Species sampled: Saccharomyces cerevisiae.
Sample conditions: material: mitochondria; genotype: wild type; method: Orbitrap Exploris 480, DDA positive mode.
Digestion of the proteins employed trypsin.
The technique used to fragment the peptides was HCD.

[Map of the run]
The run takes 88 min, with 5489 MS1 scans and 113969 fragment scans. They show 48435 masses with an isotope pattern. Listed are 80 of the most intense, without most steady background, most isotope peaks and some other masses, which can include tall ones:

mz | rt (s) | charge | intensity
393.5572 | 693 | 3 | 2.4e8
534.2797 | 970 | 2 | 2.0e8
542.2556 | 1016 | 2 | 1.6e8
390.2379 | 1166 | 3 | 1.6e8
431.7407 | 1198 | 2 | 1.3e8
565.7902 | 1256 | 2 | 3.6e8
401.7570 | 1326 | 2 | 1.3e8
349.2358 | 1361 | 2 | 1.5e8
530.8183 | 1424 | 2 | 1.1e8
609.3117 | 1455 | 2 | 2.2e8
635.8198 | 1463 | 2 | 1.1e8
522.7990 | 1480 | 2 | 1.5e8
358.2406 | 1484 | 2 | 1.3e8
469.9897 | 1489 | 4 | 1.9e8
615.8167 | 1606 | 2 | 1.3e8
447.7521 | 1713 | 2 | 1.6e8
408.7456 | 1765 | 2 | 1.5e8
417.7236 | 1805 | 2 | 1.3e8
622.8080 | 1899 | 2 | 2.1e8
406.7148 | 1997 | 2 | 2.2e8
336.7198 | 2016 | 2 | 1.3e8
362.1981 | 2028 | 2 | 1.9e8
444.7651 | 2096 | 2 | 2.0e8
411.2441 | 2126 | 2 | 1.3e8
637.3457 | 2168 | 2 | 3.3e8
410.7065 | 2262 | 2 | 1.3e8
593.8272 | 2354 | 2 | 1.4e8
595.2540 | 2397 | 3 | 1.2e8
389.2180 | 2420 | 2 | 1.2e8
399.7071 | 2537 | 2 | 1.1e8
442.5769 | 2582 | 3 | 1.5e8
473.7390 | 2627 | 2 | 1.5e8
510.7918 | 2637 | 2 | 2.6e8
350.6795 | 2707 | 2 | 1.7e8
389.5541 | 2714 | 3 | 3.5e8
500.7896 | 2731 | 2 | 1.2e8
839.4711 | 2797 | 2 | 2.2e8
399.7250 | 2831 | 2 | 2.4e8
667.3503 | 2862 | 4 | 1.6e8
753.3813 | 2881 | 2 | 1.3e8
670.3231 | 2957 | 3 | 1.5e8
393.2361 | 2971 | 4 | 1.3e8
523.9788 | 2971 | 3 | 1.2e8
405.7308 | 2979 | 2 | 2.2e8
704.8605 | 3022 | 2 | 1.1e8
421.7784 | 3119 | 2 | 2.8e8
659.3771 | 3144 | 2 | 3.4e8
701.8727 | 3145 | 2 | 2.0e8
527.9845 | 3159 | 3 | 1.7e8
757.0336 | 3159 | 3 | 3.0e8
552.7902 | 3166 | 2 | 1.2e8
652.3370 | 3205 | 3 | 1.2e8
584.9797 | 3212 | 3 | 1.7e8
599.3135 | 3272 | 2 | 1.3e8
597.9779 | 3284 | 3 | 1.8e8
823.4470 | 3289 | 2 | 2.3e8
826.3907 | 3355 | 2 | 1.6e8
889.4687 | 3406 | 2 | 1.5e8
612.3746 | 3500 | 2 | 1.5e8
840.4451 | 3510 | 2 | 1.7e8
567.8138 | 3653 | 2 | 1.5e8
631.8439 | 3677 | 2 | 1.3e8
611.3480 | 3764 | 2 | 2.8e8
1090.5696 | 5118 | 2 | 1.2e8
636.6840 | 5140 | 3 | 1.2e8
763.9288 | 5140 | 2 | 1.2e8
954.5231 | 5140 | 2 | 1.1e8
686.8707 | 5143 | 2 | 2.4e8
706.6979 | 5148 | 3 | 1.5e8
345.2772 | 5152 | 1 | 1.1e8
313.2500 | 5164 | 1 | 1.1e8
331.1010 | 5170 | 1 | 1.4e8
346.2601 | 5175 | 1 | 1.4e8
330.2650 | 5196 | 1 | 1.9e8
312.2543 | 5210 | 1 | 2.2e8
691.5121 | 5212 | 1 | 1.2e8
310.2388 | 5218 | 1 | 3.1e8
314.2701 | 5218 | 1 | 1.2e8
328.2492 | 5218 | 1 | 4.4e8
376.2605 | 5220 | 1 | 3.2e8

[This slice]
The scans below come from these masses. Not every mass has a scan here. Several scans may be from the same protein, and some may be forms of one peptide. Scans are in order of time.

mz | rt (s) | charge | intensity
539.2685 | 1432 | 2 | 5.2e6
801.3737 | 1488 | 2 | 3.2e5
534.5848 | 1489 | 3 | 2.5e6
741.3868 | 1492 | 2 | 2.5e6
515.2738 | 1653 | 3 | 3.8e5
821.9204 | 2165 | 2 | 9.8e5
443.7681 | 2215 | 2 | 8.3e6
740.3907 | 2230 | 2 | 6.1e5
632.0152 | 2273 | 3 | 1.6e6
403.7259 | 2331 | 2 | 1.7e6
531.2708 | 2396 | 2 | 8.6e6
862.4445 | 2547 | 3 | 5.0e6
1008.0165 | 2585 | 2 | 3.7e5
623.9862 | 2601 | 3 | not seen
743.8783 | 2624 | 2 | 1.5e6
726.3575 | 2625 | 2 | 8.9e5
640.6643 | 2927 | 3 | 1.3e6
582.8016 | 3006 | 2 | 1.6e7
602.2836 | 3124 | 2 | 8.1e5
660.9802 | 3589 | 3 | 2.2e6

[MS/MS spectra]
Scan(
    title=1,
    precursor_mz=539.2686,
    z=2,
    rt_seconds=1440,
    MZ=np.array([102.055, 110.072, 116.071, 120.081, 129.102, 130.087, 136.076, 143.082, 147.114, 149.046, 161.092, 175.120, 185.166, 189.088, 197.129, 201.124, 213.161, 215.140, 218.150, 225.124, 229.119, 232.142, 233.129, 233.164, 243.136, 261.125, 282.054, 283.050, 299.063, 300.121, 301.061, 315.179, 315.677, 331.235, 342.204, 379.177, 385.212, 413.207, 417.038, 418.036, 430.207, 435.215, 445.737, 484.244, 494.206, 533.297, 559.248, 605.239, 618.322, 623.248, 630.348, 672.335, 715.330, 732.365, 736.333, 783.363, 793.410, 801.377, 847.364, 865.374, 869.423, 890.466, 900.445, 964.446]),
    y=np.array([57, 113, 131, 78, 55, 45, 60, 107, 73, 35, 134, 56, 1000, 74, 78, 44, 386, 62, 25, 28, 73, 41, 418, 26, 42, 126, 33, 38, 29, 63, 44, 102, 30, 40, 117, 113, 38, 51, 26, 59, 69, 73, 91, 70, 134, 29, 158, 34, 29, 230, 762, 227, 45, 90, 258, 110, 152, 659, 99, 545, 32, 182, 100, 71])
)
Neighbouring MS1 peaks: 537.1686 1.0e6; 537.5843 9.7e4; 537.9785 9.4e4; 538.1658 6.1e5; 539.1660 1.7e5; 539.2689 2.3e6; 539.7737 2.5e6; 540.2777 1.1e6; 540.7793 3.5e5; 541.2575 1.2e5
Potential peptides:
  LVELEDM[+15.9949]GR, probability 0.99
Peak assignments: {"a2": 185.166, "y7-CH4SO": 801.377, "y7": 865.374, "b2": 213.161, "y6": 736.333, "y5": 623.248, "y6-CH4SO": 672.335, "y5-CH4SO": 559.248, "y4": 494.206, "b3": 342.204, "y3": 379.177, "y3-CH4SO": 315.179, "y8-CH4SO": 900.445, "y7-H2O": 847.364, "y8": 964.446, "y4-CH4SO": 430.207, "imm E": 102.055, "y1": 175.120, "y2": 232.142, "y5-H2O": 605.239}

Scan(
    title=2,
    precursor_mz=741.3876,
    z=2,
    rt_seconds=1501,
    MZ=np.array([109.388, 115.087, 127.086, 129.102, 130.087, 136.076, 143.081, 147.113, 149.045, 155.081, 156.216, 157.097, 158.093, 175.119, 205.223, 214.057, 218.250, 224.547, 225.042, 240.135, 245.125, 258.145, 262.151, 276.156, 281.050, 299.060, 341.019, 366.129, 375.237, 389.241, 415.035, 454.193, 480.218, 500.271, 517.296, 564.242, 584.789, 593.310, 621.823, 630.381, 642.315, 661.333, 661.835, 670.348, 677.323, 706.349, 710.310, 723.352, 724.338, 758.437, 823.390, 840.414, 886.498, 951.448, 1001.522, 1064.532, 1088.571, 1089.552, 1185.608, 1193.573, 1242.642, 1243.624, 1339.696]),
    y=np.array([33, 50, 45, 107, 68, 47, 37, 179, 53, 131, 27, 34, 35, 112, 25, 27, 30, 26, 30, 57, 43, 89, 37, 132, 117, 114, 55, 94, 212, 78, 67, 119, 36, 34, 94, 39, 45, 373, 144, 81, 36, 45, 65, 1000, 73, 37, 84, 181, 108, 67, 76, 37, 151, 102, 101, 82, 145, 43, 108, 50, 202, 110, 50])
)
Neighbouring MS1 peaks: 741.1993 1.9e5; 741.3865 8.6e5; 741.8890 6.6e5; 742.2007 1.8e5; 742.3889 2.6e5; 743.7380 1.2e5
Potential peptides:
  AAPGPSDQQLQIEK, probability 0.99
Peak assignments: {"y12^2+": 670.348, "y10^2+": 593.310, "y11": 1242.642, "y1": 147.113, "y7": 886.498, "y9": 1088.571, "y11^2+": 621.823, "y2": 276.156, "internal-PG": 155.081, "internal-PGPSD": 454.193, "y10": 1185.608, "b8": 724.338, "y1-H2O": 129.102, "y8": 1001.522, "y4": 517.296, "y2-H2O": 258.145, "y5": 630.381, "y3": 389.241, "y1-NH3": 130.087, "y6": 758.437, "y12-NH3^2+": 661.835, "b3": 240.135, "a2": 115.087, "y12": 1339.696, "internal-PG-CO": 127.086, "y12-H2O^2+": 661.333, "y10-NH3^2+": 584.789, "b2": 143.081, "y4-NH3": 500.271}

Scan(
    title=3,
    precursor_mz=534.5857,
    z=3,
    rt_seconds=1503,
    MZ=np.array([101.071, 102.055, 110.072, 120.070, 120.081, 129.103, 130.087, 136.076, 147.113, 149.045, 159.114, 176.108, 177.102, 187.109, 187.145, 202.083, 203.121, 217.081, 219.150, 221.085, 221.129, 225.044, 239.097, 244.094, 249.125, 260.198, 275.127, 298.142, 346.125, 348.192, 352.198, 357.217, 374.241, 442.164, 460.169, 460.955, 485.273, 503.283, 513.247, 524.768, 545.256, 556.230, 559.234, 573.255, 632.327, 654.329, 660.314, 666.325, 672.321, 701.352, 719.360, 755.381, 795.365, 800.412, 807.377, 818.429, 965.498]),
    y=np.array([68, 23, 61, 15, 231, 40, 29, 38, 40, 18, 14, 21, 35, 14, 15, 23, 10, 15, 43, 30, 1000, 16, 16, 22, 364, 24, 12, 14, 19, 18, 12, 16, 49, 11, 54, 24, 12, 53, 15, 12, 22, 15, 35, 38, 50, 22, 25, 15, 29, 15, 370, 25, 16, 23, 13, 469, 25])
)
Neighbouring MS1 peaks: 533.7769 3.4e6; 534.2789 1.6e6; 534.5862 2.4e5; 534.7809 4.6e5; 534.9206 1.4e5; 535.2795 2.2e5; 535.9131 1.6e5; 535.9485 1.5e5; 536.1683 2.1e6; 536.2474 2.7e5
Potential peptides:
  TLHQDAEFFDNHK, probability 0.90
Peak assignments: {"imm F": 120.081, "imm Q": 101.071, "imm H": 110.072, "y1": 147.113, "y1-H2O": 129.103, "y1-NH3": 130.087, "y5": 660.314, "imm E": 102.055, "b9^2+": 545.256, "b7": 795.365, "y4": 513.247, "b6": 666.325, "a2": 187.145, "b5^2+": 298.142, "y6": 807.377, "b3": 352.198}
Probably co-isolated: TFVSEENIK, charge 2, m/z 533.78; its peaks: b2 249.125, y2 260.198, b3 348.192, y3 374.241, y4 503.283, y5 632.327, y6 719.360, y7 818.429, y8 965.498

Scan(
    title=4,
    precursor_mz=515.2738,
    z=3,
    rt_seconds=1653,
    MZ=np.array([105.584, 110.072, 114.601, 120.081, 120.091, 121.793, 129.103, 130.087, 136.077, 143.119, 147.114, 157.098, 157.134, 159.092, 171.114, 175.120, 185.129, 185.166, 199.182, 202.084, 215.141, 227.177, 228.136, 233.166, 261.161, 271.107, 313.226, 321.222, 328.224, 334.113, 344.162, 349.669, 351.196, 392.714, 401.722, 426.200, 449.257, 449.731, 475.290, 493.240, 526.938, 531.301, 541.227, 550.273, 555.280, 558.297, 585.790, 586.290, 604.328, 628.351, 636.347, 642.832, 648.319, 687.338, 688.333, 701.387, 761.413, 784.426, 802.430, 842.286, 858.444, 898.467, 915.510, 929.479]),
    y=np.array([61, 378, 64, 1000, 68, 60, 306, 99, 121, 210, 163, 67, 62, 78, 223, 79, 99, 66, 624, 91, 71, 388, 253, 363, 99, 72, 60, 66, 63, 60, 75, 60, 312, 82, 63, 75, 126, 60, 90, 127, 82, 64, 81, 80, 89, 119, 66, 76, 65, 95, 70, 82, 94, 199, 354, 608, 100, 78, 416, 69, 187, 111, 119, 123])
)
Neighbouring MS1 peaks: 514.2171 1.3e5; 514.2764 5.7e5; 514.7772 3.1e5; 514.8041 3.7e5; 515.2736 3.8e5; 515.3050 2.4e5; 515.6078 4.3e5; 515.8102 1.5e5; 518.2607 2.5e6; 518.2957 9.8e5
Potential peptides:
  FLIANSHLSYNHK, probability 0.99
Peak assignments: {"imm F": 120.081, "imm H": 110.072, "a2": 233.166, "y1-H2O": 129.103, "y1": 147.114, "y8^2+": 493.240, "imm Y": 136.077, "y7": 898.467, "y6": 761.413, "y1-NH3": 130.087, "b2": 261.161, "b6-H2O": 628.351, "y5": 648.319, "y9^2+": 550.273, "y10^2+ iso1": 586.290, "y10^2+": 585.790, "y7^2+": 449.731}

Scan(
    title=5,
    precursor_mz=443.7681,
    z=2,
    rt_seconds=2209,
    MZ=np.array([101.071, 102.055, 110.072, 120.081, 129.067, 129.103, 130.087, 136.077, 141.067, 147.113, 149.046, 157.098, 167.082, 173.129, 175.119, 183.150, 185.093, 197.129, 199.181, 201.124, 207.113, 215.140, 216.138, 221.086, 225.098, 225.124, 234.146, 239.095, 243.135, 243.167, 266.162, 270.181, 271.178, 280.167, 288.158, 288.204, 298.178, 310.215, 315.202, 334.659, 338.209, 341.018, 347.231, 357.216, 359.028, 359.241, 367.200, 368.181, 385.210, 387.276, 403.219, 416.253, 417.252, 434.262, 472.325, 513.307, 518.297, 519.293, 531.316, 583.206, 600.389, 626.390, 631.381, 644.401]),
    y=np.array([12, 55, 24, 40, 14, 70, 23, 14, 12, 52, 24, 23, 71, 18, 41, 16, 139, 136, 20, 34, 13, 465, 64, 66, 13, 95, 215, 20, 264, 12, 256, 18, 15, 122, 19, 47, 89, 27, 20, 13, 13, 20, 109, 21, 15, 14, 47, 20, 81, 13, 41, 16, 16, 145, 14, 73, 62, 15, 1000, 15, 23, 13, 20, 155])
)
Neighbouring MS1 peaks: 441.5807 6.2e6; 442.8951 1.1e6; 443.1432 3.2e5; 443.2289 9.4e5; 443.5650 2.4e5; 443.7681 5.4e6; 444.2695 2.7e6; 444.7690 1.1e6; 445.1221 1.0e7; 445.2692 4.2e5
Potential peptides:
  ELIPSISK, probability 0.99
Peak assignments: {"y5": 531.316, "a2": 215.140, "b2": 243.135, "y5^2+": 266.162, "y2": 234.146, "y6": 644.401, "y4": 434.262, "internal-PS": 185.093, "internal-IPS-H2O": 280.167, "y3": 347.231, "b2-H2O": 225.124, "internal-IPS": 298.178, "internal-PSIS": 385.210, "y5-H2O": 513.307, "internal-PS-H2O": 167.082, "y1-H2O": 129.103, "y2-H2O": 216.138, "a1": 102.055, "y1": 147.113, "internal-SI": 201.124, "internal-PS-CO": 157.098, "y1-NH3": 130.087, "internal-SIS": 288.158, "internal-SI-CO": 173.129, "y4-H2O": 416.253, "y6-H2O": 626.390, "b3-H2O": 338.209}

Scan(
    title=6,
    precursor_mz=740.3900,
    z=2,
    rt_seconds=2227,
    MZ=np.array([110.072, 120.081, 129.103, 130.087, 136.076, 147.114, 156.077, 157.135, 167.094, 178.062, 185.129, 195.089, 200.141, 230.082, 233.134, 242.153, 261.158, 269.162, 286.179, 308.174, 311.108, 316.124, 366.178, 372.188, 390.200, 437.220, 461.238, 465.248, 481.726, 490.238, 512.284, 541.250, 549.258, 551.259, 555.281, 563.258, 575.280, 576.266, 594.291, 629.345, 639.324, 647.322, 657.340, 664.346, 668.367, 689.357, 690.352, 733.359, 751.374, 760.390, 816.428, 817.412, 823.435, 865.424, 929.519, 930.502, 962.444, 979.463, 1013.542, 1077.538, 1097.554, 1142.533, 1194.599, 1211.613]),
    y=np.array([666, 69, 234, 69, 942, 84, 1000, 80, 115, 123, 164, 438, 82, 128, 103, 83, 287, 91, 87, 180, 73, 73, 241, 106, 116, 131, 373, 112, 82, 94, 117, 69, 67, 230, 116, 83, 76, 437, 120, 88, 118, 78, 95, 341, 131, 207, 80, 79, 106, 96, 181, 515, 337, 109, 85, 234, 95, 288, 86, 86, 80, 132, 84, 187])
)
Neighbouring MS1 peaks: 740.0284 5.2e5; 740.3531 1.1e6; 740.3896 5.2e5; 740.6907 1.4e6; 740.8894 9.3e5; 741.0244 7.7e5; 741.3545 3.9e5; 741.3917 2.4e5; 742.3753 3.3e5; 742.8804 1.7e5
Potential peptides:
  IATFSHPELTNIH, probability 0.99
Peak assignments: {"y1": 156.077, "imm H": 110.072, "y7": 823.435, "y3-NH3": 366.178, "b11": 1211.613, "b2": 185.129, "internal-PELTNI": 668.367, "b6-H2O": 639.324, "internal-PELTN": 555.281, "b8-H2O": 865.424, "b6": 657.340, "y2": 269.162, "a6": 629.345, "b3": 286.179, "y10": 1194.599, "a2": 157.135, "imm F": 120.081}

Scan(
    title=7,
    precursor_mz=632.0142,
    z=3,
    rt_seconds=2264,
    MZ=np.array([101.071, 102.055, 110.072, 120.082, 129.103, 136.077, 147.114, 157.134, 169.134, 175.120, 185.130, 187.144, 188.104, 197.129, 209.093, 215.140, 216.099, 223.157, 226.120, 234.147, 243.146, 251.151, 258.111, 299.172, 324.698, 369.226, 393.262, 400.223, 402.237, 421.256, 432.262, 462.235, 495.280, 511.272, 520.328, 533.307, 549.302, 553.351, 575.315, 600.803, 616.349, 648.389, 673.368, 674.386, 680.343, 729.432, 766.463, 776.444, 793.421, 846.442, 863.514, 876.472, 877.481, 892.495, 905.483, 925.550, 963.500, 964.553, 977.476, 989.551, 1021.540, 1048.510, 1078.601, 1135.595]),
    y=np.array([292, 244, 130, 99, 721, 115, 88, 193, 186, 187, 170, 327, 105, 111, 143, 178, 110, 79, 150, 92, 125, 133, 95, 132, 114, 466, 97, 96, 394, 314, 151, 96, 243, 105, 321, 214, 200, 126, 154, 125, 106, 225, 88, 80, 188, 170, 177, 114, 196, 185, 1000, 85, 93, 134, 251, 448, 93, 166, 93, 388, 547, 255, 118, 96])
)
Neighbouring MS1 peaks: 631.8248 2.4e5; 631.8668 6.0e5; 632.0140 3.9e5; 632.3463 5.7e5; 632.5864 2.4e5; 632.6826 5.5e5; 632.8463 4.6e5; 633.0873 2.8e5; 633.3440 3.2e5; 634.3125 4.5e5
Potential peptides:
  HIGIVQQEPVLM[+15.9949]SGTIR, probability 0.99
Peak assignments: {"y9-CH4SO": 925.550, "y9": 989.551, "b5": 520.328, "b4": 421.256, "imm Q": 101.071, "b8": 905.483, "imm E": 102.055, "y9^2+": 495.280, "b6": 648.389, "y5": 533.307, "y7": 793.421, "y6": 680.343, "y1": 175.120, "y7-CH4SO": 729.432, "y8": 892.495, "b2": 251.151, "imm H": 110.072, "b6^2+": 324.698, "b7": 776.444, "y6-CH4SO": 616.349, "a4": 393.262, "a2": 223.157}
Probably co-isolated: ALNTPGGVAIPPR, charge 2, m/z 631.87; its peaks: b2 185.130, b3 299.172, y3 369.226, b4 400.223, y5 553.351, y8 766.463, y9 863.514, y11 1078.601

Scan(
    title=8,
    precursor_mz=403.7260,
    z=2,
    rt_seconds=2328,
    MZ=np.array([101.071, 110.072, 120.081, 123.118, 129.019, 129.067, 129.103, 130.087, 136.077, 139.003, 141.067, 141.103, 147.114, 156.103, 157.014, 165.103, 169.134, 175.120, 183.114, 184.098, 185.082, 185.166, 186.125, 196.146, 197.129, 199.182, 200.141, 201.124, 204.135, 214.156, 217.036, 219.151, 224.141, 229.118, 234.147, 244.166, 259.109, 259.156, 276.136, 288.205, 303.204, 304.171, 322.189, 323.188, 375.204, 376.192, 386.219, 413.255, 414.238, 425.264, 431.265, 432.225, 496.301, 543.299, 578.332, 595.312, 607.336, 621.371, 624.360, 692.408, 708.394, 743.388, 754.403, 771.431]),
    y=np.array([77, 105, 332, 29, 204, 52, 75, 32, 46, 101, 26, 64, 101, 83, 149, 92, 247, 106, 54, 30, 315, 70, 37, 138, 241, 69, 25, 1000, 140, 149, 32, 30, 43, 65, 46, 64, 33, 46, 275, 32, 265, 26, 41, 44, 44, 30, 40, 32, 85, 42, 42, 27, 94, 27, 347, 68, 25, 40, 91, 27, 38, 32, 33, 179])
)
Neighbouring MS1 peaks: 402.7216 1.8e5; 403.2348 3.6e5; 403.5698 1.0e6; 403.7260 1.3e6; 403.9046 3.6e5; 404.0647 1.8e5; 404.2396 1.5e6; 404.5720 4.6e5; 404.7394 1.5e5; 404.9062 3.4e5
Potential peptides:
  DIFQVGK, probability 0.98
Peak assignments: {"a2": 201.124, "y5": 578.332, "imm F": 120.081, "y3": 303.204, "y2": 204.135, "y1": 147.114, "y4-NH3": 414.238, "imm Q": 101.071, "y1-H2O": 129.103, "b2": 229.118, "internal-FQV": 375.204, "y4": 431.265, "y2-H2O": 186.125, "y1-NH3": 130.087, "y4-H2O": 413.255, "b3": 376.192, "internal-FQVG": 432.225}

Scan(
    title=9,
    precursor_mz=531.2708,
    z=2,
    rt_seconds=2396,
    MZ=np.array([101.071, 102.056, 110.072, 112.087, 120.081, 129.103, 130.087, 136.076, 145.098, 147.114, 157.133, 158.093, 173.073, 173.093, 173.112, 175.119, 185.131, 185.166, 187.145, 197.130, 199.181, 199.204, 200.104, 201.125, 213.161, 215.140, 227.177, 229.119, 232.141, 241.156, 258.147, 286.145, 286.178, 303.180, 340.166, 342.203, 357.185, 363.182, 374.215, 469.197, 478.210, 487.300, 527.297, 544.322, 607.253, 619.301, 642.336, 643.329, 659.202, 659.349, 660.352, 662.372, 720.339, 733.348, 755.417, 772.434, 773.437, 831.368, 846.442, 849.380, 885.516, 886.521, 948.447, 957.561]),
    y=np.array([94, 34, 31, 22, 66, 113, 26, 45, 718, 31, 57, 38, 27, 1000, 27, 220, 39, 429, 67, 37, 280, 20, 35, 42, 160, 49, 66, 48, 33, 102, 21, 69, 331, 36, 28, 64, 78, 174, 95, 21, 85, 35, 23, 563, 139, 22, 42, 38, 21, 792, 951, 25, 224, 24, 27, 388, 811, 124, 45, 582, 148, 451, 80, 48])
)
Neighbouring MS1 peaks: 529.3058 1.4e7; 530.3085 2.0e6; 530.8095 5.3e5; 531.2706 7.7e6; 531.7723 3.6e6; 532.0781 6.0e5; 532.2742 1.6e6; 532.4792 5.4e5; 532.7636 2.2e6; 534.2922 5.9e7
Compared with scan 1, this peptide measures about 16.00 Da lighter. Shared peaks include scan 1's b2, b3, y1 and y2. Shifted by that mass: scan 1's y3 to 363.182, y4 to 478.210, y5 to 607.253, y6 to 720.339, y7 to 849.380.
Potential peptides:
  LVELEDMGR, probability 0.99
Peak assignments: {"y7": 849.380, "a2": 185.166, "y6": 720.339, "y1": 175.119, "y3": 363.182, "b2": 213.161, "y5": 607.253, "y7-H2O": 831.368, "y4": 478.210, "y8": 948.447, "b3": 342.203, "y1-NH3": 158.093, "imm E": 102.056, "y2": 232.141, "imm R-NH3": 112.087}

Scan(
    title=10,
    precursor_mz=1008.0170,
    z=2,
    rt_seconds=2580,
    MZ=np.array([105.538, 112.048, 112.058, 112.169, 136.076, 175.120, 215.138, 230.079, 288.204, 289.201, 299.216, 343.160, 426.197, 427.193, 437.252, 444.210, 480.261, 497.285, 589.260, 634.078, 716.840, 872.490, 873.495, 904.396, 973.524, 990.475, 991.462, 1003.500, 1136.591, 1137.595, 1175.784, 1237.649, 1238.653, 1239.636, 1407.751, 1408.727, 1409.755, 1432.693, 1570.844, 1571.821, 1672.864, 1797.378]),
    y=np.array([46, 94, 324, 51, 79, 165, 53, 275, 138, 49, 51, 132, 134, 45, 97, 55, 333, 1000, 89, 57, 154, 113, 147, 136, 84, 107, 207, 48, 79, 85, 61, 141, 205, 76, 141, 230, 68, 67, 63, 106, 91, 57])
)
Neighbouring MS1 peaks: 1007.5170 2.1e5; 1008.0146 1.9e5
Potential peptides:
  DNITYGLTYTPTKEEIR as its M+1 isotope, probability 0.99
Peak assignments: {"b2": 230.079, "y10 iso1": 1238.653, "y1": 175.120, "y7 iso1": 873.495, "y12": 1407.751, "y10": 1237.649, "y2": 288.204, "b4-H2O": 426.197, "b3": 343.160, "y7": 872.490, "b5-H2O": 589.260, "y9 iso1": 1137.595, "y8": 973.524, "y9": 1136.591, "imm Y": 136.076, "b4": 444.210}

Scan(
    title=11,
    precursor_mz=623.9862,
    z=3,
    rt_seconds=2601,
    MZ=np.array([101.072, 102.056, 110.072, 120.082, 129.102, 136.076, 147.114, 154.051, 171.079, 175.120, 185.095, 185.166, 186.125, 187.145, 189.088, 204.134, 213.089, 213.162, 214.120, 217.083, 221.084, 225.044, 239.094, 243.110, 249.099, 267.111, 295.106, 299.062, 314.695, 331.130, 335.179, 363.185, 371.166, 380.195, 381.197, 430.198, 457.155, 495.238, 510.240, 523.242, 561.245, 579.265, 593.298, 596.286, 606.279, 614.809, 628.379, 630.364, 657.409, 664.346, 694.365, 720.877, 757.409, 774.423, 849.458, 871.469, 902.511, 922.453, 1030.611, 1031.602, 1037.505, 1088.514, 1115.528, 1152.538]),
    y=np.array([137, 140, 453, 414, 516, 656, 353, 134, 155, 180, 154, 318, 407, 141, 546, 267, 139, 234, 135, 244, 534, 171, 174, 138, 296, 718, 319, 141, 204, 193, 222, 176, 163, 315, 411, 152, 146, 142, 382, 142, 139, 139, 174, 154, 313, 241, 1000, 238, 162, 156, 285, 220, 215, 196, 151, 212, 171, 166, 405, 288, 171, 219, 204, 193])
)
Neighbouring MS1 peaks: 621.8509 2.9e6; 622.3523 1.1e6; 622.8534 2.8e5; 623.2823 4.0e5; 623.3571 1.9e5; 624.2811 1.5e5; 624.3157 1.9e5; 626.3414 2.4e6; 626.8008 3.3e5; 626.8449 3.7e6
Potential peptides:
  SENVIVLGHDGSVVEMGK, probability 0.99
Peak assignments: {"a2": 189.088, "y1-H2O": 129.102, "imm H": 110.072, "y2-H2O": 186.125, "y1": 147.114, "y2": 204.134, "b2": 217.083, "y12^2+": 614.809, "y3": 335.179, "y14^2+": 720.877, "y11": 1115.528, "b3": 331.130, "y13^2+": 664.346, "b12-NH3^2+": 596.286, "b4": 430.198, "imm E": 102.056}

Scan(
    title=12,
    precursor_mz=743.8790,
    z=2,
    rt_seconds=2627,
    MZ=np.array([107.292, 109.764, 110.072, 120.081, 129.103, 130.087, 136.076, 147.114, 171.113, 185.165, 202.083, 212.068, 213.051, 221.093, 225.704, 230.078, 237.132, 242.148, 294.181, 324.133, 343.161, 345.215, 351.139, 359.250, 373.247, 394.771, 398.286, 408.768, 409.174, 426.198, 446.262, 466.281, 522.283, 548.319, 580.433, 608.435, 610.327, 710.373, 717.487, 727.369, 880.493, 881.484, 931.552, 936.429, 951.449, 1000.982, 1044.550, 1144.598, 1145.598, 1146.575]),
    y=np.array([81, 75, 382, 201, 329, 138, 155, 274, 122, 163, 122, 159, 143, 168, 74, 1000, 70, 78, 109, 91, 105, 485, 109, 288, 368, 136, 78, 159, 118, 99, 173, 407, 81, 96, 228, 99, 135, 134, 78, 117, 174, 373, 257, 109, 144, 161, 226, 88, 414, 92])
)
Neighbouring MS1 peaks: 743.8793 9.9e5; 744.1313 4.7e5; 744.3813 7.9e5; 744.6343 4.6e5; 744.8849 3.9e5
Potential peptides:
  DNITYGLTYTPTK, probability 0.99
Peak assignments: {"b2": 230.078, "y3": 345.215, "y1-H2O": 129.103, "y1": 147.114, "y8": 880.493, "y4": 446.262, "b2-H2O": 212.068, "imm Y": 136.076, "b2-NH3": 213.051, "y1-NH3": 130.087, "y6": 710.373, "a2": 202.083, "b3": 343.161, "b4-H2O": 426.198, "y10": 1144.598, "y9^2+": 522.283}

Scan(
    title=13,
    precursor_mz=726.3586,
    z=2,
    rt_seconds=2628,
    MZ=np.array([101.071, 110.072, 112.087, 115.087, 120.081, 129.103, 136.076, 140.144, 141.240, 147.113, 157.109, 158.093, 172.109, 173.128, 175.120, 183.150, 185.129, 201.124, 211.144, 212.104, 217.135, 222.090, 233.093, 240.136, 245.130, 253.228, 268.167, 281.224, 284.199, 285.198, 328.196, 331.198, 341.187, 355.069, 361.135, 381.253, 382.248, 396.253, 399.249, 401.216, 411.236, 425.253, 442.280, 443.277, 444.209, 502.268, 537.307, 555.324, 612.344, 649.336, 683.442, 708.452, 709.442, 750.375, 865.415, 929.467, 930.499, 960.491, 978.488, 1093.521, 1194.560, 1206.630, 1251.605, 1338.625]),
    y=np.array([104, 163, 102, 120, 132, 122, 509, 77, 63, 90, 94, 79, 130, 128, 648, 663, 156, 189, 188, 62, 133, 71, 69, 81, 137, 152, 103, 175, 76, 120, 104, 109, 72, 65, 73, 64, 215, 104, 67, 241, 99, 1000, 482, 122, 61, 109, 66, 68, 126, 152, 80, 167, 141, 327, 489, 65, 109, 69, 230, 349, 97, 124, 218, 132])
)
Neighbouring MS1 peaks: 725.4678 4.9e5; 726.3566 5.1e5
Potential peptides:
  LSGTDLDTFTPER, probability 0.99
Peak assignments: {"y1": 175.120, "y7": 865.415, "y9": 1093.521, "y6": 750.375, "y3": 401.216, "y8": 978.488, "y11": 1251.605, "b2": 201.124, "y5": 649.336, "imm F": 120.081, "y12": 1338.625, "a2": 173.128, "y4": 502.268, "imm R-NH3": 112.087, "y10": 1194.560, "y1-H2O": 157.109, "b3-H2O": 240.136, "y1-NH3": 158.093, "internal-SGTD": 361.135, "b4-H2O": 341.187, "y8-H2O": 960.491}

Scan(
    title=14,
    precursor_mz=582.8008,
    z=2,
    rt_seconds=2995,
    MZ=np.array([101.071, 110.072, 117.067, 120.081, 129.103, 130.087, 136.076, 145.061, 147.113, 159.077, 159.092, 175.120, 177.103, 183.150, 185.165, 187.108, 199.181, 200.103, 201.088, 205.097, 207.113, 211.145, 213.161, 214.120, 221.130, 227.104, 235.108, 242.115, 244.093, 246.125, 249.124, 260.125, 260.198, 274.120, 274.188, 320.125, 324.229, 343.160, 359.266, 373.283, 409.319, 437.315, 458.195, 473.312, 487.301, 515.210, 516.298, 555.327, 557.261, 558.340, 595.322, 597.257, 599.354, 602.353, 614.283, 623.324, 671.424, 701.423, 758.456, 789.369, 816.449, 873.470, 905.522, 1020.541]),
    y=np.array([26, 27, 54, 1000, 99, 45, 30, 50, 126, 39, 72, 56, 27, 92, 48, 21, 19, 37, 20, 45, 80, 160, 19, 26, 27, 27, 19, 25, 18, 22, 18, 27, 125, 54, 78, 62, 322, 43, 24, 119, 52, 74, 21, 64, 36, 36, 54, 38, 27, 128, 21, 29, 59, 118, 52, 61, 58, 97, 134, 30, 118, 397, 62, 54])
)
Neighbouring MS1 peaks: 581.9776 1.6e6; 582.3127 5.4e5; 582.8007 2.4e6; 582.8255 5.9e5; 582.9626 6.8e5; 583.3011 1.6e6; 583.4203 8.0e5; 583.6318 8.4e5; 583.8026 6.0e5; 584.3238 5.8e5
Potential peptides:
  GSFGDVENVLK, probability 0.99
Peak assignments: {"imm F": 120.081, "y8": 873.470, "y1": 147.113, "y2": 260.198, "y5": 602.353, "y7": 816.449, "y1-H2O": 129.103, "y6": 701.423, "internal-SF-CO": 207.113, "y4": 473.312, "internal-FGD": 320.125, "a2": 117.067, "b3-H2O": 274.120, "y9": 1020.541, "b2": 145.061, "internal-VL-CO": 185.165, "internal-FG": 205.097, "y1-NH3": 130.087, "internal-VEN": 343.160, "internal-FG-CO": 177.103, "internal-NV": 214.120, "y3": 359.266, "internal-SF": 235.108, "internal-VL": 213.161, "internal-EN": 244.093}

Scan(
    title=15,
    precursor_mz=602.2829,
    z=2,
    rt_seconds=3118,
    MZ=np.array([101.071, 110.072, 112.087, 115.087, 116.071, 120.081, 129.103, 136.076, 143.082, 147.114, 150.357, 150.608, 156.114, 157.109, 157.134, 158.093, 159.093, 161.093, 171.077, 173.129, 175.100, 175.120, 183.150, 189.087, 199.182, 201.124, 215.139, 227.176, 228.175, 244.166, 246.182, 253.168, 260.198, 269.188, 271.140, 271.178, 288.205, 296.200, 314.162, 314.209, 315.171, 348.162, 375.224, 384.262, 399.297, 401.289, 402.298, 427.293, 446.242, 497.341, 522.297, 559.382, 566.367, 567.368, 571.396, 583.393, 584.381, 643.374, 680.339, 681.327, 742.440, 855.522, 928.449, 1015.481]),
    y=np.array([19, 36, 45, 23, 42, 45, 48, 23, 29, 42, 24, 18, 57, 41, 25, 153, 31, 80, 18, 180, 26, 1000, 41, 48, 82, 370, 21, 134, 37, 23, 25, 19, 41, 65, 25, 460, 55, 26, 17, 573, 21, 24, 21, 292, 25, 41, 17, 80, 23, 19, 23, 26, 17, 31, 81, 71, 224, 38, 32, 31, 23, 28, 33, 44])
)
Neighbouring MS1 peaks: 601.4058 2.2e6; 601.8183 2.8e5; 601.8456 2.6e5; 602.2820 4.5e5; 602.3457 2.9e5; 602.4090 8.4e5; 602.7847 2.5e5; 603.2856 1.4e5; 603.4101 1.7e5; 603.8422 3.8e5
Potential peptides:
  TSSGSDFFDLK, probability 0.90
Peak assignments: {"a2": 161.093, "b2": 189.087, "y1-H2O": 129.103, "imm F": 120.081, "y9": 1015.481, "y1": 147.114, "y2": 260.198, "y8": 928.449, "y4": 522.297, "y3": 375.224, "b2-H2O": 171.077}

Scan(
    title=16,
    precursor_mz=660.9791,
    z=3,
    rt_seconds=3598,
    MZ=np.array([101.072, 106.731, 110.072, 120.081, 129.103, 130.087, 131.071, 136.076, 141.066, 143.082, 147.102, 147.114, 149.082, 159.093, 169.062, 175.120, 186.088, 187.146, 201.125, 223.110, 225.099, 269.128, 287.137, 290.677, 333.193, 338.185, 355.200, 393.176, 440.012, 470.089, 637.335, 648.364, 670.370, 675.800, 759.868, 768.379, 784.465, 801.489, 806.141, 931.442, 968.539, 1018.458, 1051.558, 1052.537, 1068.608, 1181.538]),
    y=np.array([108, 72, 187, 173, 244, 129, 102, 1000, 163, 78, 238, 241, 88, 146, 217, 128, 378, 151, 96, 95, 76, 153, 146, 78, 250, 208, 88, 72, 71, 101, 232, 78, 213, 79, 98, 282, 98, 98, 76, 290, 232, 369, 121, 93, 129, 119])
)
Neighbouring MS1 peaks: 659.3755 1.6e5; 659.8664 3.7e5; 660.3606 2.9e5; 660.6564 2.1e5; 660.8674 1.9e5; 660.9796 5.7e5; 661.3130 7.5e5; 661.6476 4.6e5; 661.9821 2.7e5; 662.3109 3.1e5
Potential peptides: no confident match

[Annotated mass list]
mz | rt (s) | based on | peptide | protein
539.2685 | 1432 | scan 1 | LVELEDM[+15.9949]GR | MAS2
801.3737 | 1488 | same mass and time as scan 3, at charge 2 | TLHQDAEFFDNHK | MDL2
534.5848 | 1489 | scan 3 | TLHQDAEFFDNHK | MDL2
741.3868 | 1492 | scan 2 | AAPGPSDQQLQIEK | MDL2
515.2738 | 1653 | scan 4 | FLIANSHLSYNHK | GEP5
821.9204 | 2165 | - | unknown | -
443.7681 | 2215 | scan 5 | ELIPSISK | MAS2
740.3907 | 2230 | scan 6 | IATFSHPELTNIH | SDH6
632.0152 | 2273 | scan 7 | HIGIVQQEPVLM[+15.9949]SGTIR | MDL2
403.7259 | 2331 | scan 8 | DIFQVGK | MDL2
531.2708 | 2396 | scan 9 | LVELEDMGR | MAS2
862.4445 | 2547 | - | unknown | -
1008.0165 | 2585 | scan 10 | DNITYGLTYTPTKEEIR as its M+1 isotope | MDL2
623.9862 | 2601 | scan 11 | SENVIVLGHDGSVVEMGK | MDL2
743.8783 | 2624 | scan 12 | DNITYGLTYTPTK | MDL2
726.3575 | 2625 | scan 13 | LSGTDLDTFTPER | GEP5
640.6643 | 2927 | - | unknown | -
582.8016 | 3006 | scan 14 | GSFGDVENVLK | MAS2
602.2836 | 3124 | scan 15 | TSSGSDFFDLK | MDL2
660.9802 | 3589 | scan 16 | unknown | -

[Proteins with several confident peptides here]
- Scans 1, 5, 9 and 14: 3 peptides of Mitochondrial-processing peptidase subunit alpha (MAS2, P11914). These scans cover residues 177-184, 386-394 and 451-461 of its 482 residues.
- Scans 2, 3, 7, 8, 10, 11, 12 and 15: 8 peptides of ATP-dependent permease MDL2, mitochondrial (MDL2, P33311). These scans cover residues 149-159, 211-223, 339-345, 523-556, 652-669 and 689-702 of its 773 residues.
- Scans 4 and 13: 2 peptides of Genetic interactor of prohibitin 5, mitochondrial (GEP5, Q12393). These scans cover residues 155-167 and 180-192 of its 293 residues.